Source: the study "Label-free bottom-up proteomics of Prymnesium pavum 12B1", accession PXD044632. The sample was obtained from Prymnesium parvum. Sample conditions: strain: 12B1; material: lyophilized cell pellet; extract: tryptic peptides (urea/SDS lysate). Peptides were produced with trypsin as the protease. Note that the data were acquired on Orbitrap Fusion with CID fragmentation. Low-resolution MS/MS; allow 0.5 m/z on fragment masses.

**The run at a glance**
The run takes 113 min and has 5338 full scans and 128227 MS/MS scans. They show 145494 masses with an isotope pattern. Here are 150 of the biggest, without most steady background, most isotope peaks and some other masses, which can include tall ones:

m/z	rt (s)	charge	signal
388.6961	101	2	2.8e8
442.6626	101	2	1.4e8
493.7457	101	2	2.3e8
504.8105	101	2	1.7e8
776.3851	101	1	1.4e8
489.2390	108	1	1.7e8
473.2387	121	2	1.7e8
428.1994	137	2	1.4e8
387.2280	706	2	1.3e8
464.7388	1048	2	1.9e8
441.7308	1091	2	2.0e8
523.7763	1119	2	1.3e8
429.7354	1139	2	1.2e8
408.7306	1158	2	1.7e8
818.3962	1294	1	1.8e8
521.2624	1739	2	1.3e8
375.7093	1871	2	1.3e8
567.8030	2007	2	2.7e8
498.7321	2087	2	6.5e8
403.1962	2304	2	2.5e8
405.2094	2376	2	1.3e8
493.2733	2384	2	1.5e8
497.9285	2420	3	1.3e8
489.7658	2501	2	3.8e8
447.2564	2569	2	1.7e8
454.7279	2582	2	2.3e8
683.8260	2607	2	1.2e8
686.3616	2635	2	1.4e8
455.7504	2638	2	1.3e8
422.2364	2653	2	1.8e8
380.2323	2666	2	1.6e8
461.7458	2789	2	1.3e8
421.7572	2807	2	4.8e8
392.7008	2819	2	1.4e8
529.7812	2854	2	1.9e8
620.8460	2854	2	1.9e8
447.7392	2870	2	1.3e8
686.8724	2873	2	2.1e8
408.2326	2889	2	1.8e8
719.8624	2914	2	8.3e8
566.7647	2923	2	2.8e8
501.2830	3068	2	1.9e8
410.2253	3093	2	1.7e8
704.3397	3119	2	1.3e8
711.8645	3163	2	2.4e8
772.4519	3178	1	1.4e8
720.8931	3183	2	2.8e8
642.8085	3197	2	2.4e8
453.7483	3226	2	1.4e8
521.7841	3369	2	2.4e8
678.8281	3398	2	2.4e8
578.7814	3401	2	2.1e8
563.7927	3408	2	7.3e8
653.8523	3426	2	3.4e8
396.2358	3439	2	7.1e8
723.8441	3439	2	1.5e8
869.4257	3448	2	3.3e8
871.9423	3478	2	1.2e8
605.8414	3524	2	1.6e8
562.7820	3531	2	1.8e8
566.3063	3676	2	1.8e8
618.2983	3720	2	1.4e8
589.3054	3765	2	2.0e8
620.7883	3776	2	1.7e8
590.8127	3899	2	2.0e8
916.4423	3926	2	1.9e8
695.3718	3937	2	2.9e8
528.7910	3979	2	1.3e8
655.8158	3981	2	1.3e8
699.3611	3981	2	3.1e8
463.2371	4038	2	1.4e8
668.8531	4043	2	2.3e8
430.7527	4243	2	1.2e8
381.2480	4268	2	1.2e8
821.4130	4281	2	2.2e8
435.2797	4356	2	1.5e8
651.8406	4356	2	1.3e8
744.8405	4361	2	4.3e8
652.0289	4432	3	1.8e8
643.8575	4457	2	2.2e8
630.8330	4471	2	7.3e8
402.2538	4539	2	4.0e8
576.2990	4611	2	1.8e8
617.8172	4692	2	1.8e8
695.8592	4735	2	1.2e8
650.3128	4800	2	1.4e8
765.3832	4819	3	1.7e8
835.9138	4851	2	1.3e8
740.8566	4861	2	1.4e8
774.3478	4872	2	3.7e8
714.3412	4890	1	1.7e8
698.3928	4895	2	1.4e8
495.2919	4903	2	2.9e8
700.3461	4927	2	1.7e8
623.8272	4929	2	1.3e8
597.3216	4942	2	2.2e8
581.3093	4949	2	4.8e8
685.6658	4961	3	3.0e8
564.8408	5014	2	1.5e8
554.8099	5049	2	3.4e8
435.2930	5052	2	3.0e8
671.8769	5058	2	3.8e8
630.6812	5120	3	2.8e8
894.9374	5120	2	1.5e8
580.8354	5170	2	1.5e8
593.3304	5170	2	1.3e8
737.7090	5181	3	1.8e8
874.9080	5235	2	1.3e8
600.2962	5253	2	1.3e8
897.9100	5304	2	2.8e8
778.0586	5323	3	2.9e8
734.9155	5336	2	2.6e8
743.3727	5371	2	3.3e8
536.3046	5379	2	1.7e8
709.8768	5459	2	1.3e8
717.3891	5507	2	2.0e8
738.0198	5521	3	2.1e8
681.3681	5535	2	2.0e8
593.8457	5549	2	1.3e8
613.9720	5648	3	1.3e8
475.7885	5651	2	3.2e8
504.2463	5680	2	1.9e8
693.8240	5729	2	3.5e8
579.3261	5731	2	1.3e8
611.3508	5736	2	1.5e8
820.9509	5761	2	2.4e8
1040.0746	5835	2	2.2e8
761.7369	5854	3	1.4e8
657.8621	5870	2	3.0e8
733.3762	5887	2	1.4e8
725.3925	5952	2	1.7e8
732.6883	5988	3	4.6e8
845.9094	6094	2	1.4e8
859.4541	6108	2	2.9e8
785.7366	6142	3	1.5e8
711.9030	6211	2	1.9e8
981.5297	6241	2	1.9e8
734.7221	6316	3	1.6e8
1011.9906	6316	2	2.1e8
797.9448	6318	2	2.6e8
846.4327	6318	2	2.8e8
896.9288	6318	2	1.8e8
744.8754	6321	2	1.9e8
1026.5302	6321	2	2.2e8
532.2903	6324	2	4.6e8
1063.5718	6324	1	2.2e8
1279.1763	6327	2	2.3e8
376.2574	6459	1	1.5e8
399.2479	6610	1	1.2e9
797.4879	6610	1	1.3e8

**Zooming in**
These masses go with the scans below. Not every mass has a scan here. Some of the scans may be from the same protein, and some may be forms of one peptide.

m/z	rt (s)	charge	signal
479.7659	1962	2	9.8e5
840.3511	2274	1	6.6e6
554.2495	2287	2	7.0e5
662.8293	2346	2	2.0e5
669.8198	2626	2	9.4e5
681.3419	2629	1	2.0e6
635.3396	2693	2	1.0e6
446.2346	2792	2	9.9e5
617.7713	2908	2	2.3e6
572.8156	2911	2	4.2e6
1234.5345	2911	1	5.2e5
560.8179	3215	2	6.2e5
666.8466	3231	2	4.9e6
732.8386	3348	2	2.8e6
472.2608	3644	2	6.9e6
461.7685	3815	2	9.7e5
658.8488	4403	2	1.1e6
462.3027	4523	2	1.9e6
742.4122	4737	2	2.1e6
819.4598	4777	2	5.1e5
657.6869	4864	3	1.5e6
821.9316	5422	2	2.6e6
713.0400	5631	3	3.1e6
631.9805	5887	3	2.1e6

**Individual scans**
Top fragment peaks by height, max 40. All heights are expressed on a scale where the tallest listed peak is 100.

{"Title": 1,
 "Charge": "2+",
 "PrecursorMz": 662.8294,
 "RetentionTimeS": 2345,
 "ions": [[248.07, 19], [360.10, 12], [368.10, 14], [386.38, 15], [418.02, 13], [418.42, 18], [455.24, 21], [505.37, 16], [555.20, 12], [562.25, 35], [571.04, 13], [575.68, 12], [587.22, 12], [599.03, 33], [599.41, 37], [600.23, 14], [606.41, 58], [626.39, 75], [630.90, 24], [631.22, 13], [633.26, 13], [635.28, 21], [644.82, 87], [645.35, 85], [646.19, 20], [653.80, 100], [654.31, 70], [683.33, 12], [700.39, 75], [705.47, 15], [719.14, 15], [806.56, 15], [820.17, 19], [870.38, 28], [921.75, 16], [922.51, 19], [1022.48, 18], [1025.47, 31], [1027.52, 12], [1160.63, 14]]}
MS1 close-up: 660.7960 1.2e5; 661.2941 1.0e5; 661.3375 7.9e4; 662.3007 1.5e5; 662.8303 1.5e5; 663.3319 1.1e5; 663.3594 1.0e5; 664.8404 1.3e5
Candidates:
1. GASSTDTVTSGLTK, probability 99%
From: Uncharacterized protein (AB1Y20_005499, A0AB34J4I1)
Peak assignments:
653.80,precursor-H2O²⁺
606.41,y6
599.03,y12²⁺
248.07,y2
1022.48,y10
418.42,y4
921.75,y9
505.37,y5
705.47,y7
806.56,y8
719.14,b8
386.38,b5-H2O
1160.63,b13-H2O

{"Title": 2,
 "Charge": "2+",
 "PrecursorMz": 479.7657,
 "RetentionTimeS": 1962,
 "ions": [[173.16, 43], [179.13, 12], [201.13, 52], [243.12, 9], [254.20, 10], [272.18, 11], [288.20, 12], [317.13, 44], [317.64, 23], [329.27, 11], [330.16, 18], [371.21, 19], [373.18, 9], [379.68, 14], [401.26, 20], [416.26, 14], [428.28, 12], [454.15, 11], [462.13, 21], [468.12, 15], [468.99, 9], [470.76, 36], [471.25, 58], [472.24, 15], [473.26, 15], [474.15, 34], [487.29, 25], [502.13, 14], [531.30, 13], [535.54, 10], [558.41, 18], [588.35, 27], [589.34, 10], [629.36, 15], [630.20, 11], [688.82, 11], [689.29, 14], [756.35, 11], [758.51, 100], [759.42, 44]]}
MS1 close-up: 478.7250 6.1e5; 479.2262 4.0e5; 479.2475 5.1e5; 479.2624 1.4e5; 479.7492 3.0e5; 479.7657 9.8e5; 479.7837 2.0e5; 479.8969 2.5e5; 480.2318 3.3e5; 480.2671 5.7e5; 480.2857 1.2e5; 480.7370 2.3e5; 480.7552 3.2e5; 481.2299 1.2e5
Candidates:
1. TVEAAAQLR, probability 99%
From: F-actin-capping protein subunit alpha (AB1Y20_008892, A0AB34K013)
Peak assignments:
758.51,y7
471.25,precursor-H2O²⁺
201.13,b2
759.42,y7 M+1
173.16,a2
487.29,y4
401.26,b4
558.41,y5
330.16,b3
629.36,y6
379.68,y7²⁺
416.26,y3
288.20,y2
454.15,b5-H2O
373.18,a4

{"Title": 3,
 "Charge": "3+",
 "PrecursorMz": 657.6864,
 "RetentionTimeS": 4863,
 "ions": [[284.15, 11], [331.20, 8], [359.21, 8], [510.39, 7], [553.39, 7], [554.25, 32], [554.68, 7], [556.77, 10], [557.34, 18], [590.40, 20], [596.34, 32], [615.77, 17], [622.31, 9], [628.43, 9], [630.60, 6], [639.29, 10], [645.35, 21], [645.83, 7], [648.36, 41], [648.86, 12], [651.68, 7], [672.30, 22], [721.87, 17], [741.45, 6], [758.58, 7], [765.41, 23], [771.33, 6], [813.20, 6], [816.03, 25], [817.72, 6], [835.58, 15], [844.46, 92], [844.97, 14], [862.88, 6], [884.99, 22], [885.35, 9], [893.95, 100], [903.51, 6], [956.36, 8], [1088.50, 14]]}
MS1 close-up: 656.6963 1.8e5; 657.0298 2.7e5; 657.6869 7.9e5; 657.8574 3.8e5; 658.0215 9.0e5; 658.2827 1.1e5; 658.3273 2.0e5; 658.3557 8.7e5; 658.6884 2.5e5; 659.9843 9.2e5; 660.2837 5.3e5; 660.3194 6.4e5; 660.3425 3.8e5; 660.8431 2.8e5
Candidates:
1. ALVGTSVLTQQHELSM(ox)LK, probability 90%
From: F-actin-capping protein subunit alpha (AB1Y20_008892, A0AB34K013)
Peak assignments:
893.95,y16²⁺
844.46,y15²⁺
596.34,y16³⁺
816.03,y14²⁺
765.41,y13²⁺
672.30,y11²⁺
884.99,y16-H2O²⁺
590.40,y5-NH3 or y16-H2O³⁺
615.77,y10²⁺
721.87,y12²⁺
835.58,y15-H2O²⁺
284.15,b3
628.43,b7
651.68,precursor-H2O³⁺
741.45,b8

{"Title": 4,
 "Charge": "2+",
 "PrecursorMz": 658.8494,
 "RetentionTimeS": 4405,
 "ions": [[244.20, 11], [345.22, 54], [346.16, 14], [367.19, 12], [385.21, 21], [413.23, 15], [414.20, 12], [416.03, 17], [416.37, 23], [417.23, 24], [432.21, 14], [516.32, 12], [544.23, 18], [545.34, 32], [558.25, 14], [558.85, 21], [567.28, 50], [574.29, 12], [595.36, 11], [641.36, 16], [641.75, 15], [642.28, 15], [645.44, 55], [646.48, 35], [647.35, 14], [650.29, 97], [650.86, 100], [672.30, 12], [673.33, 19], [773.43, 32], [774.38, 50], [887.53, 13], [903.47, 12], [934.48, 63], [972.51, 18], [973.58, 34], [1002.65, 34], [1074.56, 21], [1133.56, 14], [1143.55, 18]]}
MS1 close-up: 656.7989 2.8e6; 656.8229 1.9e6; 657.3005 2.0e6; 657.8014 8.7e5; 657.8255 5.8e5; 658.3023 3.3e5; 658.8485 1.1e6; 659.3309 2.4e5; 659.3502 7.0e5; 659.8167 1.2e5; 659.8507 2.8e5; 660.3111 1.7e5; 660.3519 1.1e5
Candidates:
1. LAMDLQTQAGLR, probability 99%
From: F-actin-capping protein subunit alpha (AB1Y20_008892, A0AB34K013)
Peak assignments:
650.29,precursor-H2O²⁺
645.44,y6
345.22,y3
567.28,y10²⁺
773.43,y7
416.37,y4
972.51,b9
544.23,b5 or y5
413.23,b4-H2O
672.30,b6
516.32,a5

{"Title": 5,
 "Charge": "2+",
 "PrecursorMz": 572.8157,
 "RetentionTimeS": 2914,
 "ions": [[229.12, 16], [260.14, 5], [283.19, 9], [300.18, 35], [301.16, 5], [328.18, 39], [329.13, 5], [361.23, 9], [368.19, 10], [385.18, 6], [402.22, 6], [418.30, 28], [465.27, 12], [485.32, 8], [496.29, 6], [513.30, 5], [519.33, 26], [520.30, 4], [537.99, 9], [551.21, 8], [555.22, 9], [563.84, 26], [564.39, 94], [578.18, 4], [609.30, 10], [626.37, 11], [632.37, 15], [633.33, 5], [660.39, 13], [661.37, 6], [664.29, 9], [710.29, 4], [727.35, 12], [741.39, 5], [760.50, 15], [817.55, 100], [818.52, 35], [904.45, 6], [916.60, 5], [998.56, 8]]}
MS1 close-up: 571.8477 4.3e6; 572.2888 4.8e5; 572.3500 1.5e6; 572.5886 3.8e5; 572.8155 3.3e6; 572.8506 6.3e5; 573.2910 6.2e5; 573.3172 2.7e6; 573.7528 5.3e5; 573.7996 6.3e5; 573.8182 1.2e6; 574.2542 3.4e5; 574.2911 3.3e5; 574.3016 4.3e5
Candidates:
1. GGNVGQLTGTIK, probability 99%
From: F-actin-capping protein subunit alpha (AB1Y20_008892, A0AB34K013)
Peak assignments:
817.55,y8
328.18,b4
300.18,a4
818.52,y8 M+1
418.30,y4
563.84,precursor-H2O²⁺
519.33,y5
229.12,b3
760.50,y7
632.37,y6
727.35,b8
626.37,b7
368.19,b5-NH3
609.30,b7-NH3
361.23,y3
485.32,a6
998.56,b11
496.29,b6-NH3
385.18,b5
513.30,b6
633.33,y6 M+1
260.14,y2
916.60,y9
520.30,y5 M+1
710.29,b8-NH3

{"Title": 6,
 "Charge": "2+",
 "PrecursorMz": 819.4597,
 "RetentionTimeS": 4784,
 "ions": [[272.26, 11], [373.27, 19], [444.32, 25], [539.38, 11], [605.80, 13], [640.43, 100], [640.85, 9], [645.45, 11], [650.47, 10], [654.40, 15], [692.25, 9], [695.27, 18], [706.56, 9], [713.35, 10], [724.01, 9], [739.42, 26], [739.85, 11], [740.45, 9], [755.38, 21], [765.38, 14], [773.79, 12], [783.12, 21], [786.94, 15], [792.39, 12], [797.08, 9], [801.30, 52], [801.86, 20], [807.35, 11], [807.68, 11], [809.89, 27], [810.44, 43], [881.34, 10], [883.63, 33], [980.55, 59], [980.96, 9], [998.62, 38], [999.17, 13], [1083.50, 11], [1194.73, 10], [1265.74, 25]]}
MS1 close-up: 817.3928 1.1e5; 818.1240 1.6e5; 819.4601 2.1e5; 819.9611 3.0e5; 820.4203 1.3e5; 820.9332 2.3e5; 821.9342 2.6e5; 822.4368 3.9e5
Candidates:
1. VLAALSAEGSVPVATPR, probability 99%
From: Acyl-CoA dehydrogenase family member 11 (AB1Y20_008134, A0AB34ITW0)
Peak assignments:
640.43,y6
980.55,b11-H2O
810.44,precursor-H2O²⁺
998.62,b11
883.63,y9
739.42,y7
444.32,y4
1265.74,b14
755.38,b8
373.27,y3
272.26,y2
1083.50,y11
713.35,y15²⁺
1194.73,b13

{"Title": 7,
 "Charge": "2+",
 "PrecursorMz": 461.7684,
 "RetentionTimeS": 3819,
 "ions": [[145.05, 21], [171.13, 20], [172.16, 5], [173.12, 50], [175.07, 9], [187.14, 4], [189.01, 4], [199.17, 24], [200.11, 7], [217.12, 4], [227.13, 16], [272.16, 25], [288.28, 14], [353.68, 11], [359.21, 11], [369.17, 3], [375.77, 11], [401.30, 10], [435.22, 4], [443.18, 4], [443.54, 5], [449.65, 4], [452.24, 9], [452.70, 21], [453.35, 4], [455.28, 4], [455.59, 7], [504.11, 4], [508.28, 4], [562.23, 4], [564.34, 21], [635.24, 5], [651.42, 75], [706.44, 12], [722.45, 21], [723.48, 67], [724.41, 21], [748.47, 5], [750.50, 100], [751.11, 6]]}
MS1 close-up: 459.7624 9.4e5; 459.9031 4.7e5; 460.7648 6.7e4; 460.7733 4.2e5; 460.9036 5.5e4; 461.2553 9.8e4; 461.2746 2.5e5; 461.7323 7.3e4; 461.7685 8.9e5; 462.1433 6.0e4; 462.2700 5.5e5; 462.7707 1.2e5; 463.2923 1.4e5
Candidates:
1. TAVSYLIR, probability 99%
From: Gamma-soluble NSF attachment protein (AB1Y20_018208, A0AB34JQ90)
Peak assignments:
750.50,y6
651.42,y5
173.12,b2
272.16,b3
452.70,precursor-H2O²⁺
564.34,y4
145.05,a2
288.28,y2
359.21,b4
375.77,y6²⁺
401.30,y3
175.07,y1
748.47,b7
635.24,b6

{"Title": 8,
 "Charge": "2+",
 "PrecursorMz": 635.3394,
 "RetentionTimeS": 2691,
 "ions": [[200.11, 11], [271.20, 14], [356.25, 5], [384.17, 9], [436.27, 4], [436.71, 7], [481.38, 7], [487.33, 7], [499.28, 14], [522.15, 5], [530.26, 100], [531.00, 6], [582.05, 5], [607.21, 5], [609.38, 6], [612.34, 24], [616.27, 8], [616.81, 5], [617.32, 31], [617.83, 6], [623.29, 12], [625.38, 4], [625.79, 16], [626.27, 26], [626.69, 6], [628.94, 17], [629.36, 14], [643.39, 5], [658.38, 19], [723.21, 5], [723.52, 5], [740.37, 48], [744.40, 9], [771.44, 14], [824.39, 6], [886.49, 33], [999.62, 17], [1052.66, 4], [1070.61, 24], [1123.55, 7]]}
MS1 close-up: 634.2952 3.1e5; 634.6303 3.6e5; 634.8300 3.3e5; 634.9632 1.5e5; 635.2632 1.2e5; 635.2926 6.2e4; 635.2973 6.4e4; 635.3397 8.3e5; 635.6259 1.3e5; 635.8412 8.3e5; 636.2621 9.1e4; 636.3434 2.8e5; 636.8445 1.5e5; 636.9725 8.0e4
Candidates:
1. AQALDLQPSQAK, probability 99%
From: Uncharacterized protein (AB1Y20_014253, A0AB34IEF9)
Peak assignments:
530.26,y5
740.37,b7
886.49,y8
626.27,precursor-H2O²⁺
1070.61,y10
612.34,b6
658.38,y6
999.62,y9
771.44,y7
271.20,b3
499.28,b5
200.11,b2
384.17,b4
1123.55,b11
481.38,b5-H2O
723.52,b7-NH3
356.25,a4

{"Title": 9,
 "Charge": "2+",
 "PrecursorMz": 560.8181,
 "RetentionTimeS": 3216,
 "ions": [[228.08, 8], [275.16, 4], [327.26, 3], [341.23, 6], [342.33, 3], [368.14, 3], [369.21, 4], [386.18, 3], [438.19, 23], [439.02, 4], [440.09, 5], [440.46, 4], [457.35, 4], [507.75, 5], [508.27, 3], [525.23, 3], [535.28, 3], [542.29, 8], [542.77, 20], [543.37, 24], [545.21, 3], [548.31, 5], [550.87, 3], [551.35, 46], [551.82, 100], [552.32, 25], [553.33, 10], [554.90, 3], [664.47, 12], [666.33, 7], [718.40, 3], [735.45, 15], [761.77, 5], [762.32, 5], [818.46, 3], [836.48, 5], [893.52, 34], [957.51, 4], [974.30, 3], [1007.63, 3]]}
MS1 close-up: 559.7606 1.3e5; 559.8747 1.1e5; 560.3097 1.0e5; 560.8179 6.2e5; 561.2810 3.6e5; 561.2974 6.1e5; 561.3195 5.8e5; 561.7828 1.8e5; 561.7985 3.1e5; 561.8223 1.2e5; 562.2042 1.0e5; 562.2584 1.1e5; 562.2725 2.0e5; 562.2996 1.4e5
Candidates:
1. LNGTAIIYQK, probability 99%
From: Mind bomb SH3 repeat domain-containing protein (AB1Y20_014274, A0AB34IEQ3)
Peak assignments:
551.82,precursor-H2O²⁺
551.35,y4
893.52,y8
438.19,y3
735.45,y6
664.47,y5
542.29,a6
228.08,b2
666.33,b7-NH3
836.48,y7
275.16,y2
369.21,b4-NH3
957.51,b9-NH3
439.02,y3 M+1
457.35,b5
718.40,y6-NH3
1007.63,y9
386.18,b4

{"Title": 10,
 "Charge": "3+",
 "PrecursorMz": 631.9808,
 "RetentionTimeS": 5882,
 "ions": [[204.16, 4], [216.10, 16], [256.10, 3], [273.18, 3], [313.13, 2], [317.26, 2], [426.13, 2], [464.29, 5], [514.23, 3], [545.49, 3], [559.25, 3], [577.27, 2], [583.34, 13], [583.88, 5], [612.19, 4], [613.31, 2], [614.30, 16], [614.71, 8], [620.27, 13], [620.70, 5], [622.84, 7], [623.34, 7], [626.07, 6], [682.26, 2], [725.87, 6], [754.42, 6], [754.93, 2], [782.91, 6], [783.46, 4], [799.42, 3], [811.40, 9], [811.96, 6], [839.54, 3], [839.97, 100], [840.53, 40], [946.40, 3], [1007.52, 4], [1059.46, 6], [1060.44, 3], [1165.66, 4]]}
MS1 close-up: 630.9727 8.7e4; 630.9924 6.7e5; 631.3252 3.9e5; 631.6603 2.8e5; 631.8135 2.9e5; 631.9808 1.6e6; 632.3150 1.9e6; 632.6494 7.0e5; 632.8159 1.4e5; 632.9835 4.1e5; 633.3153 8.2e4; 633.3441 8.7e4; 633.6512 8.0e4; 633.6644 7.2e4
Candidates:
1. SQGGGGWVPLAAMHAIADR, probability 90%
From: NADH dehydrogenase [ubiquinone] flavoprotein 2, mitochondrial (AB1Y20_020482, A0AB34JTT0)
Peak assignments:
839.97,y17²⁺
216.10,b2
583.34,y11²⁺
811.40,y16²⁺
782.91,y15²⁺
725.87,y13²⁺
754.42,y14²⁺
1165.66,y11
612.19,b7-H2O
256.10,b3-NH3
545.49,y5
426.13,b6-H2O
682.26,y6
313.13,b4-NH3

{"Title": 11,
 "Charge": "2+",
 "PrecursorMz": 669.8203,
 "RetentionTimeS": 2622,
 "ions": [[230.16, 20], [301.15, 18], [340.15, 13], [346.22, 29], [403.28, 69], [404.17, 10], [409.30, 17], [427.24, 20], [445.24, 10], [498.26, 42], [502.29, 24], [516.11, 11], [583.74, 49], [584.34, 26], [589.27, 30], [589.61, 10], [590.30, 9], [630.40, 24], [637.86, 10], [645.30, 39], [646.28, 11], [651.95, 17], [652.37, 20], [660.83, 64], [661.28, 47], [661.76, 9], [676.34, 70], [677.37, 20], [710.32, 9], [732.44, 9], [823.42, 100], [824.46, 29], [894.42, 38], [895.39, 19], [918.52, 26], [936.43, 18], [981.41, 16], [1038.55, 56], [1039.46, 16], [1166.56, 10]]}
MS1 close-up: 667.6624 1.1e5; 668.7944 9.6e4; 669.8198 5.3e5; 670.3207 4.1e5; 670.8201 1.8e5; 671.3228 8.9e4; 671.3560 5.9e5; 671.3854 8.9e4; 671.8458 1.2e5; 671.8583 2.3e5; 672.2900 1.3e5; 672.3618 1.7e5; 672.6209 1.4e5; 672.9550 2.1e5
Candidates:
1. TAGAGSAFSSVGGGGR, probability 99%
From: Acyl-CoA dehydrogenase family member 11 (AB1Y20_008134, A0AB34ITW0)
Peak assignments:
823.42,y9
676.34,y8
403.28,y5
660.83,precursor-H2O²⁺
1038.55,y12
583.74,y14²⁺
498.26,b7-H2O
645.30,b8-H2O
894.42,y10
589.27,y7
824.46,y9 M+1
346.22,y4
918.52,b11-H2O
502.29,y6
427.24,b6-H2O
230.16,b3
677.37,y8 M+1
895.39,y10 M+1
301.15,b4
936.43,b11
1039.46,y12 M+1
981.41,y11
340.15,b5-H2O
646.28,b8-H2O M+1
516.11,b7
404.17,y5 M+1
1166.56,y14
445.24,b6

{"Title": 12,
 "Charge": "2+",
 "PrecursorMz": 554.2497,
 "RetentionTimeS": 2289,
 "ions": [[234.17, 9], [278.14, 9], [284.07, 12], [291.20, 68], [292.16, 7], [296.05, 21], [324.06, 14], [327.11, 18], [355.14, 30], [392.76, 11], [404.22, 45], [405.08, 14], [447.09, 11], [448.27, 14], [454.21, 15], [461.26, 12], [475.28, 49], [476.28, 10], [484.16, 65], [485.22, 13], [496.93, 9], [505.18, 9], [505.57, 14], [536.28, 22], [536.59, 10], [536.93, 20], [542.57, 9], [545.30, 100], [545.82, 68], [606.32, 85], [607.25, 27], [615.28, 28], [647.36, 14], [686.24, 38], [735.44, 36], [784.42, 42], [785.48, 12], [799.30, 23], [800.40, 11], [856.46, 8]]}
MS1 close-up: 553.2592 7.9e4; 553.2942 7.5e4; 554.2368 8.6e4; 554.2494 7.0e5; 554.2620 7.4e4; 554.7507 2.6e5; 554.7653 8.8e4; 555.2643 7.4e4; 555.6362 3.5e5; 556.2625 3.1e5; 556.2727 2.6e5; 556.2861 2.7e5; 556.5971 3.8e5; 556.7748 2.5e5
Candidates:
1. EGDAEMALGSK, probability 99%
From: Gamma-soluble NSF attachment protein (AB1Y20_018208, A0AB34JQ90)
Peak assignments:
545.30,precursor-H2O²⁺
606.32,y6
291.20,y3
484.16,b5-H2O
475.28,y5
404.22,y4
686.24,b7-H2O
735.44,y7
355.14,b4-H2O
615.28,b6-H2O
607.25,y6 M+1
799.30,b8-H2O
405.08,y4 M+1
485.22,b5-H2O M+1
284.07,b3-H2O
461.26,y9²⁺
800.40,b8-H2O M+1
476.28,y5 M+1
234.17,y2

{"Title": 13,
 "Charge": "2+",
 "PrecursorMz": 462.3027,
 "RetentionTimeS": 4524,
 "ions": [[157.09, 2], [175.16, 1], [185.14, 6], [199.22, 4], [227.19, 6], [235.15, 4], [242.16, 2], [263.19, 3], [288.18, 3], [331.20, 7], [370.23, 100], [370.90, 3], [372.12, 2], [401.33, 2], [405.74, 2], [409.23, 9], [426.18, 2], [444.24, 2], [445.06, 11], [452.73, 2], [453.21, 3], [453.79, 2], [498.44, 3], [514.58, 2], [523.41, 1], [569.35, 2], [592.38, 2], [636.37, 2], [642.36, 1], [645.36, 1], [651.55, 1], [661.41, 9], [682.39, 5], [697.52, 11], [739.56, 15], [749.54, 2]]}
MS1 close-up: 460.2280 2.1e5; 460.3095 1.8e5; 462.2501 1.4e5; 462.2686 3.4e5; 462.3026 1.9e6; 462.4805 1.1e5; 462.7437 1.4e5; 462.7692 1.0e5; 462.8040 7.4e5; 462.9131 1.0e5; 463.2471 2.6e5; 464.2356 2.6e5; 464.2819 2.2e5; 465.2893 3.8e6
Candidates:
1. LAPQLLLR, probability 90%
Peak assignments:
370.23,y6²⁺
739.56,y6
185.14,b2
288.18,y2
453.21,precursor-H2O²⁺
749.54,b7
636.37,b6
401.33,y3
175.16,y1

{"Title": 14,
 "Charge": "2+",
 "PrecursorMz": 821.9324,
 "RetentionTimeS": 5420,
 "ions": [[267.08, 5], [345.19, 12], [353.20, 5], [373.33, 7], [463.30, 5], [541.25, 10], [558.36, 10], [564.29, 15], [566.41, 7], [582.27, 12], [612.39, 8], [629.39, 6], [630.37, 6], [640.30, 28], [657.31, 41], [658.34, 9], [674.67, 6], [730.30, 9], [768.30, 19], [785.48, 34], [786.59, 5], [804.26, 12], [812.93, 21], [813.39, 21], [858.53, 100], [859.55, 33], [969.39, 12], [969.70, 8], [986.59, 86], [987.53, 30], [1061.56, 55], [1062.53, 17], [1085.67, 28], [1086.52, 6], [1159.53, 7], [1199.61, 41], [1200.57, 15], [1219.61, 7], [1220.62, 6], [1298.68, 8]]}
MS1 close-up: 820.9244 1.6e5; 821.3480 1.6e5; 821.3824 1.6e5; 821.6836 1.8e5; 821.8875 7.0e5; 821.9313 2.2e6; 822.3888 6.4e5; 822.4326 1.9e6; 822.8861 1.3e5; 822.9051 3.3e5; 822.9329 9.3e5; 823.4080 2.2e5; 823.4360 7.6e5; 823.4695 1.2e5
Candidates:
1. LAC(cam)VNVQPMDAALLK, probability 99%
From: F-actin-capping protein subunit alpha (AB1Y20_008892, A0AB34K013)
Peak assignments:
858.53,y8
986.59,y9
1199.61,y11 or b11
657.31,b6
785.48,b7
859.55,y8 M+1
987.53,y9 M+1
1085.67,y10
640.30,b6-NH3
812.93,precursor-H2O²⁺
345.19,b3
558.36,b5
541.25,b5-NH3
658.34,b6 M+1
730.30,y13²⁺
1298.68,y12
612.39,y6-H2O
969.70,y9-NH3
373.33,y3
630.37,y6
629.39,a6
1086.52,y10 M+1
786.59,b7 M+1

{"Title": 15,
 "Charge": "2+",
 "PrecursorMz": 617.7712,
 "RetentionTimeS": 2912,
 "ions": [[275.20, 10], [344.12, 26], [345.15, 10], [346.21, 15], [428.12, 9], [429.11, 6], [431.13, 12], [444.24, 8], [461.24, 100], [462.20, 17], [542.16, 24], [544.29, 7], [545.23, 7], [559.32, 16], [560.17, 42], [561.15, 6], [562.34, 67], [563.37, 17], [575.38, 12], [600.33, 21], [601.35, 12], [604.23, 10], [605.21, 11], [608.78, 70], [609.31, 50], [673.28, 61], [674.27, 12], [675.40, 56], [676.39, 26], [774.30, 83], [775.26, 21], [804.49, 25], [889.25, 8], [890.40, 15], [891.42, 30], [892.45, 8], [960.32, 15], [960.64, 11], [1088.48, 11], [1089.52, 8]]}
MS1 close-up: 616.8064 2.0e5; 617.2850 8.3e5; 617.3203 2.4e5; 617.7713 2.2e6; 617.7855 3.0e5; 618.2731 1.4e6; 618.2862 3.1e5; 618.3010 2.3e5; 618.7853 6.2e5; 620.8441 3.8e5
Candidates:
1. (ac)-GDESELTDAQK, probability 99%
From: F-actin-capping protein subunit alpha (AB1Y20_008892, A0AB34K013)
Peak assignments:
461.24,y4
774.30,b7
608.78,precursor-H2O²⁺
562.34,y5
673.28,b6
675.40,y6
560.17,b5
891.42,y8
344.12,b3
676.39,y6 M+1
804.49,y7
542.16,b5-H2O
775.26,b7 M+1
563.37,y5 M+1
462.20,y4 M+1
559.32,y10-H2O²⁺
346.21,y3
960.32,b9
674.27,b6 M+1
431.13,b4
1088.48,b10
275.20,y2
892.45,y8 M+1
1089.52,b10 M+1
889.25,b8
444.24,y4-NH3
544.29,y5-H2O
561.15,b5 M+1

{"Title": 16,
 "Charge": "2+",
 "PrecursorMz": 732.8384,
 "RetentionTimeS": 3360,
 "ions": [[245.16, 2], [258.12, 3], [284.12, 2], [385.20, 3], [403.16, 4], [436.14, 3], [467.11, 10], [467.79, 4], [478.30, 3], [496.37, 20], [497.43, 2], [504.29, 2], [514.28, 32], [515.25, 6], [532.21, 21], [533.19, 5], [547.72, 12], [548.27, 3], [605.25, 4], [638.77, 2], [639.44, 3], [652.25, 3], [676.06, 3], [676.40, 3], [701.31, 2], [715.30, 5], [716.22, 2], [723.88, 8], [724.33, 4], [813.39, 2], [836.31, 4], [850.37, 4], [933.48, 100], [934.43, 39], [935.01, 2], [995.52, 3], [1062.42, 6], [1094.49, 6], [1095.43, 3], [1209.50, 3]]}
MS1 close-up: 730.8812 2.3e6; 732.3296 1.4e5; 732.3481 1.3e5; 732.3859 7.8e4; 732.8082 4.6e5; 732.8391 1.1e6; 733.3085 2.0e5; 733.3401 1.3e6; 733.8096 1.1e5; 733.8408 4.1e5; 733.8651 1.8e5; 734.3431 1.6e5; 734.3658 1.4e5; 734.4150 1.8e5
Candidates:
1. TSLTEPPSGPYC(cam)R, probability 90%
From: NADH dehydrogenase [ubiquinone] flavoprotein 2, mitochondrial (AB1Y20_020482, A0AB34JTT0)
Peak assignments:
933.48,y8
934.43,y8 M+1
514.28,b5-H2O
532.21,b5
467.11,y8²⁺
723.88,precursor-H2O²⁺
1062.42,y9
515.25,b5-H2O M+1
533.19,b5 M+1
836.31,y7
403.16,b4
385.20,b4-H2O
652.25,y5
813.39,b8
504.29,a5
284.12,b3-H2O

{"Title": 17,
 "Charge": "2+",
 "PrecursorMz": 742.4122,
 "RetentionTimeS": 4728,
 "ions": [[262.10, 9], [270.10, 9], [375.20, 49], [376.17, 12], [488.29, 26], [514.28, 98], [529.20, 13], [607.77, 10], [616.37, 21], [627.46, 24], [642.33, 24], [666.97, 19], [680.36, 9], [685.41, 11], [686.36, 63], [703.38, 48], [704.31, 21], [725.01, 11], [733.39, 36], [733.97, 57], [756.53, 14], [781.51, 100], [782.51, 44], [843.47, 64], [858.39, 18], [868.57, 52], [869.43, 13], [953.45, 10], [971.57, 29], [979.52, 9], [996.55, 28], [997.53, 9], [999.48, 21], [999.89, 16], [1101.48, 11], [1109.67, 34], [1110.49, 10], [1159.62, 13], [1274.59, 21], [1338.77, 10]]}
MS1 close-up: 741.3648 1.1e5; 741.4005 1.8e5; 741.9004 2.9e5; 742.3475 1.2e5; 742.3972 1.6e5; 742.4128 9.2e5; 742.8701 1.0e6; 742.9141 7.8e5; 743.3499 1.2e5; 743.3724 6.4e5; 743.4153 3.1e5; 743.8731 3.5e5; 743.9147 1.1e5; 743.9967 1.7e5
Candidates:
1. NFILQSPPAQQLK, probability 99%
From: F-actin-capping protein subunit alpha (AB1Y20_008892, A0AB34K013)
Peak assignments:
781.51,y7
686.36,b6-NH3
868.57,y8
375.20,b3
703.38,b6
782.51,y7 M+1
733.39,precursor-H2O²⁺
1109.67,y10
996.55,y9
488.29,b4
616.37,b5
704.31,b6 M+1
869.43,y8 M+1
376.17,b3 M+1
685.41,b6-H2O or y12²⁺
1110.49,y10 M+1
997.53,y9 M+1
979.52,y9-NH3
262.10,b2

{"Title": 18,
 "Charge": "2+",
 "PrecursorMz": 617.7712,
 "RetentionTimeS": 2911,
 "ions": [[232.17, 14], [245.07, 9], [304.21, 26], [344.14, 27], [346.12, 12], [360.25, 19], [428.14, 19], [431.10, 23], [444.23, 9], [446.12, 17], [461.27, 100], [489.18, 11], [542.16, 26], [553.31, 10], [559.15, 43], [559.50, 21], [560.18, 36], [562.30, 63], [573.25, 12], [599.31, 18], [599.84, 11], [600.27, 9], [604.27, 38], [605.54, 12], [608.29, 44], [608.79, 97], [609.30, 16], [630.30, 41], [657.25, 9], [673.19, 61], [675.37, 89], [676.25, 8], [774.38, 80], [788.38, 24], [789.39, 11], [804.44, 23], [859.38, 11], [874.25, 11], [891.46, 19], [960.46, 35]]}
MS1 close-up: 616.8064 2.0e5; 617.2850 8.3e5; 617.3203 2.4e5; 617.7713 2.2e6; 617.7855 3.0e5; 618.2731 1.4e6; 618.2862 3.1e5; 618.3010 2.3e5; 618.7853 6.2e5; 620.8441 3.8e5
Same precursor as scan 15 and at about the same time. Shared peaks include that scan's b7, b9, y3, y4, y5, y6, y7 and y8.
Candidates:
1. (ac)-GDESELTDAQK, probability 99%
From: F-actin-capping protein subunit alpha (AB1Y20_008892, A0AB34K013)
Peak assignments:
461.27,y4
608.79,precursor-H2O²⁺
675.37,y6
774.38,b7
562.30,y5
673.19,b6
960.46,b9
344.14,b3
542.16,b5-H2O
431.10,b4
804.44,y7
891.46,y8
346.12,y3
444.23,y4-NH3
676.25,y6 M+1

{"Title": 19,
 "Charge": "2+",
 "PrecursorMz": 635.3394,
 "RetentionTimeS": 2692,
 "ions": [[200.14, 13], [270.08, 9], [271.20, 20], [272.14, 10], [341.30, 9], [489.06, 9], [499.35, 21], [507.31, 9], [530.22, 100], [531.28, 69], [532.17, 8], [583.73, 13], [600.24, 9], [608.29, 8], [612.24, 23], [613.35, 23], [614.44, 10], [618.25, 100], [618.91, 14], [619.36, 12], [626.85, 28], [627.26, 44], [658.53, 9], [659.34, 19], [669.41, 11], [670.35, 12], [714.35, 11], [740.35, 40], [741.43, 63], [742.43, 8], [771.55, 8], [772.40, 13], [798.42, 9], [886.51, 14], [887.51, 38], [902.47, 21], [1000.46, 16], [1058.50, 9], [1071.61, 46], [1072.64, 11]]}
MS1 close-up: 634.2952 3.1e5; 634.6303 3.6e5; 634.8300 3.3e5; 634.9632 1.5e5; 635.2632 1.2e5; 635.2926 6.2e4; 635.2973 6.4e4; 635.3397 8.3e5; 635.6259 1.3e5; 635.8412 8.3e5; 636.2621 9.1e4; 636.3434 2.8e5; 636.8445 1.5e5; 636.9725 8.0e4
Same precursor as scan 8 and at about the same time. Shared peaks include scan 8's b3, b5, b6, b7, y5, y6, y7 and y8.
Candidates:
1. AQALDLQPSQAK, probability 99%
From: Uncharacterized protein (AB1Y20_014253, A0AB34IEF9)
Peak assignments:
530.22,y5
627.26,precursor-NH3²⁺
740.35,b7
612.24,b6
499.35,b5
271.20,b3
886.51,y8
200.14,b2
658.53,y6
771.55,y7

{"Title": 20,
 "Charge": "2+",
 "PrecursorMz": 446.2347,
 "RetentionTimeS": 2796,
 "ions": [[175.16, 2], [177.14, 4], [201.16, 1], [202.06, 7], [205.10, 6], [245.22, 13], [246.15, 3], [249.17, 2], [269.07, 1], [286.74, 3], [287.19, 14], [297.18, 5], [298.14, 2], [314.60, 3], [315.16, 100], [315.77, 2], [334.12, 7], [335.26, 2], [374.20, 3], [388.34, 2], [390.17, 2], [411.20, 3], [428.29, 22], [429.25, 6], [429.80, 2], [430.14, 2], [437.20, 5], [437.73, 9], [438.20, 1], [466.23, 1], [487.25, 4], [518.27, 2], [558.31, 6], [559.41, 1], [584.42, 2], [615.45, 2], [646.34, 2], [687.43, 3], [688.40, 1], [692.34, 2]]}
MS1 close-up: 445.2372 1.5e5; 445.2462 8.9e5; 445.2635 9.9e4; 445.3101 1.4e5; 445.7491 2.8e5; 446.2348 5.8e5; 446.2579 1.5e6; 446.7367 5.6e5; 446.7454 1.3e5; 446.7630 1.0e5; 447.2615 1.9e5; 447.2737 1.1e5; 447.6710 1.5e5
Candidates:
1. GFEIAQAR, probability 99%
From: Acyl-CoA dehydrogenase family member 11 (AB1Y20_008134, A0AB34ITW0)
Peak assignments:
428.29,y4-NH3
334.12,b3
558.31,y5
205.10,b2
437.20,precursor-H2O²⁺
177.14,a2
687.43,y6
374.20,y3
246.15,y2
518.27,b5
646.34,b6
559.41,y5 M+1
688.40,y6 M+1

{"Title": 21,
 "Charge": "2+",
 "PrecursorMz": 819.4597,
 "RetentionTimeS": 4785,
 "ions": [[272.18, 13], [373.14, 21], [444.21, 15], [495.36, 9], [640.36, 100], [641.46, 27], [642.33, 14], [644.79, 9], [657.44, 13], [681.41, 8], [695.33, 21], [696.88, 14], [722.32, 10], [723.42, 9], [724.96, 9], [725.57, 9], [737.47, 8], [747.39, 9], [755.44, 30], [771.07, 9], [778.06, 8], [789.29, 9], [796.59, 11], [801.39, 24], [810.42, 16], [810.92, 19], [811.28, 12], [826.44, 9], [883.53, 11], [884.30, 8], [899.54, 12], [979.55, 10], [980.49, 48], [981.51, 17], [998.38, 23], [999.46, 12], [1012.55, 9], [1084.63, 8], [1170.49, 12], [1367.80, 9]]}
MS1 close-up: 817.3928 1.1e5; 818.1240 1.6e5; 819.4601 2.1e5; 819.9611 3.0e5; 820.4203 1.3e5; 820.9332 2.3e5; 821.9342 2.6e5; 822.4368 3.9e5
The same precursor as scan 6 and at about the same time. Recurring here: scan 6's b8, y2, y3, y4, y6 and y9.
Candidates:
1. VLAALSAEGSVPVATPR, probability 99%
From: Acyl-CoA dehydrogenase family member 11 (AB1Y20_008134, A0AB34ITW0)
Peak assignments:
640.36,y6
980.49,b11-H2O
755.44,b8
641.46,y6 M+1
373.14,y3
981.51,b11-H2O M+1
810.42,precursor-H2O²⁺
444.21,y4
272.18,y2
899.54,b10
1170.49,y12
883.53,y9
722.32,y7-NH3
826.44,y8
1012.55,y10
737.47,b8-H2O

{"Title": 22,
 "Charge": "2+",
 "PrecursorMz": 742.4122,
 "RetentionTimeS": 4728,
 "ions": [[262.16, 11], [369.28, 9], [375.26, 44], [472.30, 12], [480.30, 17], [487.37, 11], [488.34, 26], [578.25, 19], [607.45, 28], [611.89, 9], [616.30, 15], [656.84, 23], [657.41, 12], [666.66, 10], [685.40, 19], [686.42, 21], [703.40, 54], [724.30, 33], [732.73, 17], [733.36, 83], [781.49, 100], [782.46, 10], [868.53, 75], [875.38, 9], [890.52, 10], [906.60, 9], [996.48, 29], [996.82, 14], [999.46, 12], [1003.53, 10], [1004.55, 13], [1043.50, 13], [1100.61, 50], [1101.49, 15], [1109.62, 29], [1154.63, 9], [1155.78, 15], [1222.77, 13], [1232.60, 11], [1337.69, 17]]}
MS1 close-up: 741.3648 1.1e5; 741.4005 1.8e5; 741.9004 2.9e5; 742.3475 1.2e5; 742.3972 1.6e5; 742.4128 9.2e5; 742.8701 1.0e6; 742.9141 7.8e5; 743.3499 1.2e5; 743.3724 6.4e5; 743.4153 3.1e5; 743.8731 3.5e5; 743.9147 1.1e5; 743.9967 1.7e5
Same precursor as scan 17 and at about the same time. Shared peaks include that scan's b3, b4, b5, b6, y7, y8, y9 and y10.
Candidates:
1. NFILQSPPAQQLK, probability 99%
From: F-actin-capping protein subunit alpha (AB1Y20_008892, A0AB34K013)
Peak assignments:
781.49,y7
733.36,precursor-H2O²⁺
868.53,y8
703.40,b6
375.26,b3
996.48,y9
1109.62,y10
488.34,b4
686.42,b6-NH3
685.40,b6-H2O or y12²⁺
1337.69,b12
616.30,b5
1222.77,y11
262.16,b2
611.89,y11²⁺

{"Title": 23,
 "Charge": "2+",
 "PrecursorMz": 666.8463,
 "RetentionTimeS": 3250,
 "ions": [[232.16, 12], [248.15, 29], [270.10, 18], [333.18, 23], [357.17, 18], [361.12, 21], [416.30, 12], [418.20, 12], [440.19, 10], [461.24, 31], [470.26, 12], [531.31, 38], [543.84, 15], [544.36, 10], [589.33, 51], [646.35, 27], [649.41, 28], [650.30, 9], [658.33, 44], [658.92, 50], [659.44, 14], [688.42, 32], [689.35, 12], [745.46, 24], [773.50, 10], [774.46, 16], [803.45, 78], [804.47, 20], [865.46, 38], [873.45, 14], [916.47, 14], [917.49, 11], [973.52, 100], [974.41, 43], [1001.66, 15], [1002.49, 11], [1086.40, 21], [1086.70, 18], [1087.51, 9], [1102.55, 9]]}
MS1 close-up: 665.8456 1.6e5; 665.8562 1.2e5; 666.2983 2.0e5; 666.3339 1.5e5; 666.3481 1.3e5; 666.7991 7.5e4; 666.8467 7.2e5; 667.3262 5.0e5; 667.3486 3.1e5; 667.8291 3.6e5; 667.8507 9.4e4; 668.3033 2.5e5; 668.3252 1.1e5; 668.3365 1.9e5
Compared with scan 4, this peptide measures about 15.99 Da heavier. The peaks in common include scan 4's y4 and y7. Moved by the same mass: that scan's b6 to 688.42.
Candidates:
1. LAM(ox)DLQTQAGLR, probability 90%
From: F-actin-capping protein subunit alpha (AB1Y20_008892, A0AB34K013)
Peak assignments:
658.33,precursor-H2O²⁺
688.42,b6
1001.66,y9
416.30,y4
689.35,b6 M+1
1002.49,y9 M+1
773.50,y7
544.36,y5

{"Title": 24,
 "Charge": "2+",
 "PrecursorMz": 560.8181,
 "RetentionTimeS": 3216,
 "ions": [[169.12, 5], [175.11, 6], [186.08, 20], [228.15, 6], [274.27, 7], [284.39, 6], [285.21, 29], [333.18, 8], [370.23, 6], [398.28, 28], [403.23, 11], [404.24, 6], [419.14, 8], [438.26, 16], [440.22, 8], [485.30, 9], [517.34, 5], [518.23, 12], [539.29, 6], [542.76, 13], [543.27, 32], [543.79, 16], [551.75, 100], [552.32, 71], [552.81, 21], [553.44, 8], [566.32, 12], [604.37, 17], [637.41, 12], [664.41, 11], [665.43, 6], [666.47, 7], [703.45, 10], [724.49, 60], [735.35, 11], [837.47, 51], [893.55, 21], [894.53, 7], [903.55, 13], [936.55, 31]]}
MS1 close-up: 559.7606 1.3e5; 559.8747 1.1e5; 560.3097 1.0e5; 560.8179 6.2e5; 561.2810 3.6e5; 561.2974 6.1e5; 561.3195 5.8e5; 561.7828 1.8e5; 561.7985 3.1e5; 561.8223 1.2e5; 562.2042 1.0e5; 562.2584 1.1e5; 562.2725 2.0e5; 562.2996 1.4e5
Same precursor as scan 9 and at about the same time. Shared peaks include that scan's b2, y3, y5, y6 and y8.
Candidates:
1. LNGTAIIYQK, probability 99%
From: Mind bomb SH3 repeat domain-containing protein (AB1Y20_014274, A0AB34IEQ3)
Peak assignments:
551.75,precursor-H2O²⁺
285.21,b3
893.55,y8
438.26,y3
664.41,y5
735.35,y6
440.22,b5-NH3
666.47,b7-NH3
894.53,y8 M+1
228.15,b2

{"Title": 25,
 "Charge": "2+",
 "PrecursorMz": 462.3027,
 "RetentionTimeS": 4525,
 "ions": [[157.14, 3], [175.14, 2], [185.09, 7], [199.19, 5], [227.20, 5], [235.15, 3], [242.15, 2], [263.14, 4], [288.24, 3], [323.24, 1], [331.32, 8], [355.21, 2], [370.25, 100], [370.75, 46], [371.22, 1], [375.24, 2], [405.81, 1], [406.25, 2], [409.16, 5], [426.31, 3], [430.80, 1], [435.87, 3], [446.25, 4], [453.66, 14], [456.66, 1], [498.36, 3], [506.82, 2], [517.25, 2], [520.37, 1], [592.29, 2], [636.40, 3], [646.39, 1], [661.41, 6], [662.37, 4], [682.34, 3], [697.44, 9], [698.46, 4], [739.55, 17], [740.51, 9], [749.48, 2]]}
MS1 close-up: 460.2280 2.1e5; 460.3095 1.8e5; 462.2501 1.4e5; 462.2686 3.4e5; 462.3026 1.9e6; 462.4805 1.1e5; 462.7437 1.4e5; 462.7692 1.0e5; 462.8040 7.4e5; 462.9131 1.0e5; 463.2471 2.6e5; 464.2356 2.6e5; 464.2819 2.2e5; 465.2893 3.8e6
Candidates:
1. LLGAAPLLR, probability 45%
2. LAPQLLLR, probability 40%
From: Rhodanese domain-containing protein (AB1Y20_007936, A0AB34ITK1), if the peptide is right
Peak assignments, assuming the first:
453.66,precursor-H2O²⁺
697.44,y7
227.20,b2
199.19,a2
698.46,y7 M+1
157.14,y1-H2O
498.36,y4
636.40,b7
288.24,y2
426.31,b5
749.48,b8
175.14,y1
355.21,b4

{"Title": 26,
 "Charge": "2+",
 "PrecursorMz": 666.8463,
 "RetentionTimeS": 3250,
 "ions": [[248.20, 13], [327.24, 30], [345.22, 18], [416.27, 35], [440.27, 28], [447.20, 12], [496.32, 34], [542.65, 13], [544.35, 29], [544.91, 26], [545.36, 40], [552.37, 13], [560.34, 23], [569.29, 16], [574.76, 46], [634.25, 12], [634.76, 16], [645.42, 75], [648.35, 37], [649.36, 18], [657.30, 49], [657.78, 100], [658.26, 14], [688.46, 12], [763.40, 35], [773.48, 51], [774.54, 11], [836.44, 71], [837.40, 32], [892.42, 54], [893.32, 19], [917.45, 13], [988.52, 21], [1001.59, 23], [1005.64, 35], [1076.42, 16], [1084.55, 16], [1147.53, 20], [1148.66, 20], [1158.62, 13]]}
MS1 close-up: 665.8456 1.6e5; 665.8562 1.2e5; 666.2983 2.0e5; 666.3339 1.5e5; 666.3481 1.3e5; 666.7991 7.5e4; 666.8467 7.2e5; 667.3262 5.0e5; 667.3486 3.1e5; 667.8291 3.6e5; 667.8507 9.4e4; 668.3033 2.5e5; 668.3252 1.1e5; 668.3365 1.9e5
Same precursor as scan 23 and at about the same time. Shared peaks include that scan's b6, y4, y5, y7 and y9.
Candidates:
1. LAM(ox)DLQTQAGLR, probability 99%
From: F-actin-capping protein subunit alpha (AB1Y20_008892, A0AB34K013)
Peak assignments:
657.78,precursor-H2O²⁺
645.42,y6
773.48,y7
574.76,y10²⁺
416.27,y4
327.24,y3-H2O
544.35,y5
560.34,b5
1001.59,y9
988.52,b9
1148.66,y10
345.22,y3
1158.62,b11
917.45,b8
688.46,b6
447.20,b4
774.54,y7 M+1

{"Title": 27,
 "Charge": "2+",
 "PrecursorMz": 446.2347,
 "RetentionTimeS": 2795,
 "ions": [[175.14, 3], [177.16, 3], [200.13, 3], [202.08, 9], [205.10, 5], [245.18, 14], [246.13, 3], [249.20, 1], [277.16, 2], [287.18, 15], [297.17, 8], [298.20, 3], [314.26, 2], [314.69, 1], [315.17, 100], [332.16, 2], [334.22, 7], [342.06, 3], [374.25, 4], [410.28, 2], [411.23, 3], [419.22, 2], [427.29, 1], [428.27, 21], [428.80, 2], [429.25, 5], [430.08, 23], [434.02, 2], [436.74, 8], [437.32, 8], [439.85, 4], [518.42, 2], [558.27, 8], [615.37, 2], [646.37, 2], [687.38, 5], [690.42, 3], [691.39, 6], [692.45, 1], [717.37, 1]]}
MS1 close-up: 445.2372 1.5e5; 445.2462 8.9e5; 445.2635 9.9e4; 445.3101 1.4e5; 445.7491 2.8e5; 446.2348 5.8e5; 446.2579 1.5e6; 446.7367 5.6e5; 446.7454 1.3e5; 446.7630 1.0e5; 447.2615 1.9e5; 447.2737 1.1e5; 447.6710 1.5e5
The same precursor as scan 20 and at about the same time. The peaks in common include that scan's b2, b3, b6, y2, y3, y5 and y6.
Candidates:
1. GFEIAQAR, probability 98%
From: Acyl-CoA dehydrogenase family member 11 (AB1Y20_008134, A0AB34ITW0)
Peak assignments:
428.27,y4-NH3
558.27,y5
437.32,precursor-H2O²⁺
334.22,b3
205.10,b2
687.38,y6
374.25,y3
246.13,y2
177.16,a2
175.14,y1
419.22,a4
646.37,b6
717.37,b7

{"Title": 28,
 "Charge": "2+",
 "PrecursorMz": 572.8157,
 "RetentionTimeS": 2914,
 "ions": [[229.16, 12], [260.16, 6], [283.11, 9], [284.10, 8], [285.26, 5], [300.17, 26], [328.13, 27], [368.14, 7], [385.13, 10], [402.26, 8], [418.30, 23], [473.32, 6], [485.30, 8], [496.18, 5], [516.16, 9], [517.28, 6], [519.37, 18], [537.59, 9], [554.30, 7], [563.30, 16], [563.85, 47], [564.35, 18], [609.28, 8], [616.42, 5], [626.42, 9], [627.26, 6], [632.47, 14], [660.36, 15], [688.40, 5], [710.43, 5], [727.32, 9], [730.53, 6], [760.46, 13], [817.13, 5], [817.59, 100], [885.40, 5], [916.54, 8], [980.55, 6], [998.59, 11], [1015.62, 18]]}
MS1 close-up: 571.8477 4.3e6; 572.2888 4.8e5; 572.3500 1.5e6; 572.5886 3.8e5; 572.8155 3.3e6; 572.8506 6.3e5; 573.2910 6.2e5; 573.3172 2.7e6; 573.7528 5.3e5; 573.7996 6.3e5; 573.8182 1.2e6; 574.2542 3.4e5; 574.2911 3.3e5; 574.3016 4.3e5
Same precursor as scan 5 and at about the same time. The peaks in common include that scan's b11, y2, y4, y5, y6, y7, y8 and y9.
Candidates:
1. GGNVGQLTGTIK, probability 99%
From: F-actin-capping protein subunit alpha (AB1Y20_008892, A0AB34K013)
Peak assignments:
817.59,y8
563.85,precursor-H2O²⁺
328.13,b4
300.17,a4
418.30,y4
519.37,y5
632.47,y6
760.46,y7
229.16,b3
998.59,b11
385.13,b5
727.32,b8
626.42,b7
516.16,y10²⁺
485.30,a6
609.28,b7-NH3
916.54,y9
368.14,b5-NH3
260.16,y2
980.55,b11-H2O
710.43,b8-NH3
496.18,b6-NH3
885.40,b10

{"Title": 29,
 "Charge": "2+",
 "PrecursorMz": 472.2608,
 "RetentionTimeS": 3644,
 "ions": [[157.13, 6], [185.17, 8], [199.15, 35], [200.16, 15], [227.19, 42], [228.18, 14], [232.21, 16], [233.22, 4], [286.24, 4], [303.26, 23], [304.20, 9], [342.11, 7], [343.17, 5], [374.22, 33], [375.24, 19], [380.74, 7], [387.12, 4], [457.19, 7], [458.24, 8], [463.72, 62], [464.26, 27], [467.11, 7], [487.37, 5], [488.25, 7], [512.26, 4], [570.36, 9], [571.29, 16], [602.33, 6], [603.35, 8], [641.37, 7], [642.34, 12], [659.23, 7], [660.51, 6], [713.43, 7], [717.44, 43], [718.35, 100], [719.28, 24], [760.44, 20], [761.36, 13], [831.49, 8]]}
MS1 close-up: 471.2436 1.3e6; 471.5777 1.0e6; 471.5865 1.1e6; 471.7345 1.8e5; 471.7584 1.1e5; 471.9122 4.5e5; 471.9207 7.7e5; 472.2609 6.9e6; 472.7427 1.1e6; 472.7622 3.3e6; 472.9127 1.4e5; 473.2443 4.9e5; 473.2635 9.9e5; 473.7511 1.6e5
Candidates:
1. LLDDLAAGR, probability 99%
From: NADH dehydrogenase [ubiquinone] flavoprotein 2, mitochondrial (AB1Y20_020482, A0AB34JTT0)
Peak assignments:
463.72,precursor-H2O²⁺
717.44,y7
227.19,b2
199.15,a2
374.22,y4
303.26,y3
232.21,y2
570.36,b5
641.37,b6
457.19,b4
342.11,b3
157.13,y1-H2O
602.33,y6
487.37,y5
286.24,y3-NH3

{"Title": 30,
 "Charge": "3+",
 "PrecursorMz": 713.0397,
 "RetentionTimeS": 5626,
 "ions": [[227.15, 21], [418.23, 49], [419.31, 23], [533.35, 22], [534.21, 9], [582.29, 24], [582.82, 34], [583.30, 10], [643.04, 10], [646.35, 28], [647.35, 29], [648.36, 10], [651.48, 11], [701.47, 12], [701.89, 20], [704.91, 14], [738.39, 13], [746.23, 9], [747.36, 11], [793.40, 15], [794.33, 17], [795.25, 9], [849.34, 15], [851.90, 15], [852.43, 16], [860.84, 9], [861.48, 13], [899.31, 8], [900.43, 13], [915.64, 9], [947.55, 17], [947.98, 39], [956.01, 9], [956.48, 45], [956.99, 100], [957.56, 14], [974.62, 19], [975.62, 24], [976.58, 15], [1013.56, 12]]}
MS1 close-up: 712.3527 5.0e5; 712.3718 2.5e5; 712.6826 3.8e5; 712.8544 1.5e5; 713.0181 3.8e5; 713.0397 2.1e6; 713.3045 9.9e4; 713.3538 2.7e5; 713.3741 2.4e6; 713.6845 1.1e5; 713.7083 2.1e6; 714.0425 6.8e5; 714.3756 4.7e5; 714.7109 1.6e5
Candidates:
1. ILLTPHGELPDGTFLDPSSK, probability 90%
From: F-actin-capping protein subunit alpha (AB1Y20_008892, A0AB34K013)
Peak assignments:
418.23,y4
956.48,y18²⁺
646.35,y6
582.29,y11²⁺
533.35,y5
227.15,b2
974.62,b9
793.40,y7
861.48,b8
534.21,y5 M+1
899.31,y17²⁺

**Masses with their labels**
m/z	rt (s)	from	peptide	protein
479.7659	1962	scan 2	TVEAAAQLR	F-actin-capping protein subunit alpha (A0AB34K013)
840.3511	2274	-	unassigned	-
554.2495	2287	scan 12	EGDAEMALGSK	Gamma-soluble NSF attachment protein (A0AB34JQ90)
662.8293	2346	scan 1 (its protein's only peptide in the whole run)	GASSTDTVTSGLTK	Uncharacterized protein (A0AB34J4I1) (rests on one peptide)
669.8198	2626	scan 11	TAGAGSAFSSVGGGGR	Acyl-CoA dehydrogenase family member 11 (A0AB34ITW0)
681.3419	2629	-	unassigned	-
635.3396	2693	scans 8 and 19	AQALDLQPSQAK	Uncharacterized protein (A0AB34IEF9)
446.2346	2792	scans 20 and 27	GFEIAQAR	Acyl-CoA dehydrogenase family member 11 (A0AB34ITW0)
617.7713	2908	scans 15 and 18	(ac)-GDESELTDAQK	F-actin-capping protein subunit alpha (A0AB34K013)
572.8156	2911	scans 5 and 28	GGNVGQLTGTIK	F-actin-capping protein subunit alpha (A0AB34K013)
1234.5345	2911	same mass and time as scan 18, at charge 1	(ac)-GDESELTDAQK	F-actin-capping protein subunit alpha (A0AB34K013)
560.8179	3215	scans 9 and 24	LNGTAIIYQK	Mind bomb SH3 repeat domain-containing protein (A0AB34IEQ3)
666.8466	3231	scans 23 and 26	LAM(ox)DLQTQAGLR	F-actin-capping protein subunit alpha (A0AB34K013)
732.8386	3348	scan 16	TSLTEPPSGPYC(cam)R	NADH dehydrogenase [ubiquinone] flavoprotein 2, mitochondrial (A0AB34JTT0)
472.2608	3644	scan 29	LLDDLAAGR	NADH dehydrogenase [ubiquinone] flavoprotein 2, mitochondrial (A0AB34JTT0)
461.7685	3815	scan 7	TAVSYLIR	Gamma-soluble NSF attachment protein (A0AB34JQ90)
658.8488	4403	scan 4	LAMDLQTQAGLR	F-actin-capping protein subunit alpha (A0AB34K013)
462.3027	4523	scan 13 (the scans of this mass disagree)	LAPQLLLR	-
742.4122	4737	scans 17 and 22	NFILQSPPAQQLK	F-actin-capping protein subunit alpha (A0AB34K013)
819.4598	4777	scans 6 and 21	VLAALSAEGSVPVATPR	Acyl-CoA dehydrogenase family member 11 (A0AB34ITW0)
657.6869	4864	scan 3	ALVGTSVLTQQHELSM(ox)LK	F-actin-capping protein subunit alpha (A0AB34K013)
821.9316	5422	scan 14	LAC(cam)VNVQPMDAALLK	F-actin-capping protein subunit alpha (A0AB34K013)
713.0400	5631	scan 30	ILLTPHGELPDGTFLDPSSK	F-actin-capping protein subunit alpha (A0AB34K013)
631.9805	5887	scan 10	SQGGGGWVPLAAMHAIADR	NADH dehydrogenase [ubiquinone] flavoprotein 2, mitochondrial (A0AB34JTT0)

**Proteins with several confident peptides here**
- Scans 2, 3, 4, 5, 14, 15, 17, 18, 22, 23, 26, 28 and 30: 8 peptides of F-actin-capping protein subunit alpha (AB1Y20_008892, A0AB34K013). These scans cover residues 2-12, 18-30, 37-54, 72-91, 101-124, 187-198 and 282-293 of its 293 residues.
- Scans 6, 11, 20, 21 and 27: 3 peptides of Acyl-CoA dehydrogenase family member 11 (AB1Y20_008134, A0AB34ITW0). These scans cover residues 127-143, 408-423 and 698-705 of its 852 residues.
- Scans 7 and 12: 2 peptides of Gamma-soluble NSF attachment protein (AB1Y20_018208, A0AB34JQ90). These scans cover residues 8-18 and 164-171 of its 344 residues.
- Scans 10, 16 and 29: 3 peptides of NADH dehydrogenase [ubiquinone] flavoprotein 2, mitochondrial (AB1Y20_020482, A0AB34JTT0). These scans cover residues 114-132, 232-240 and 260-272 of its 280 residues.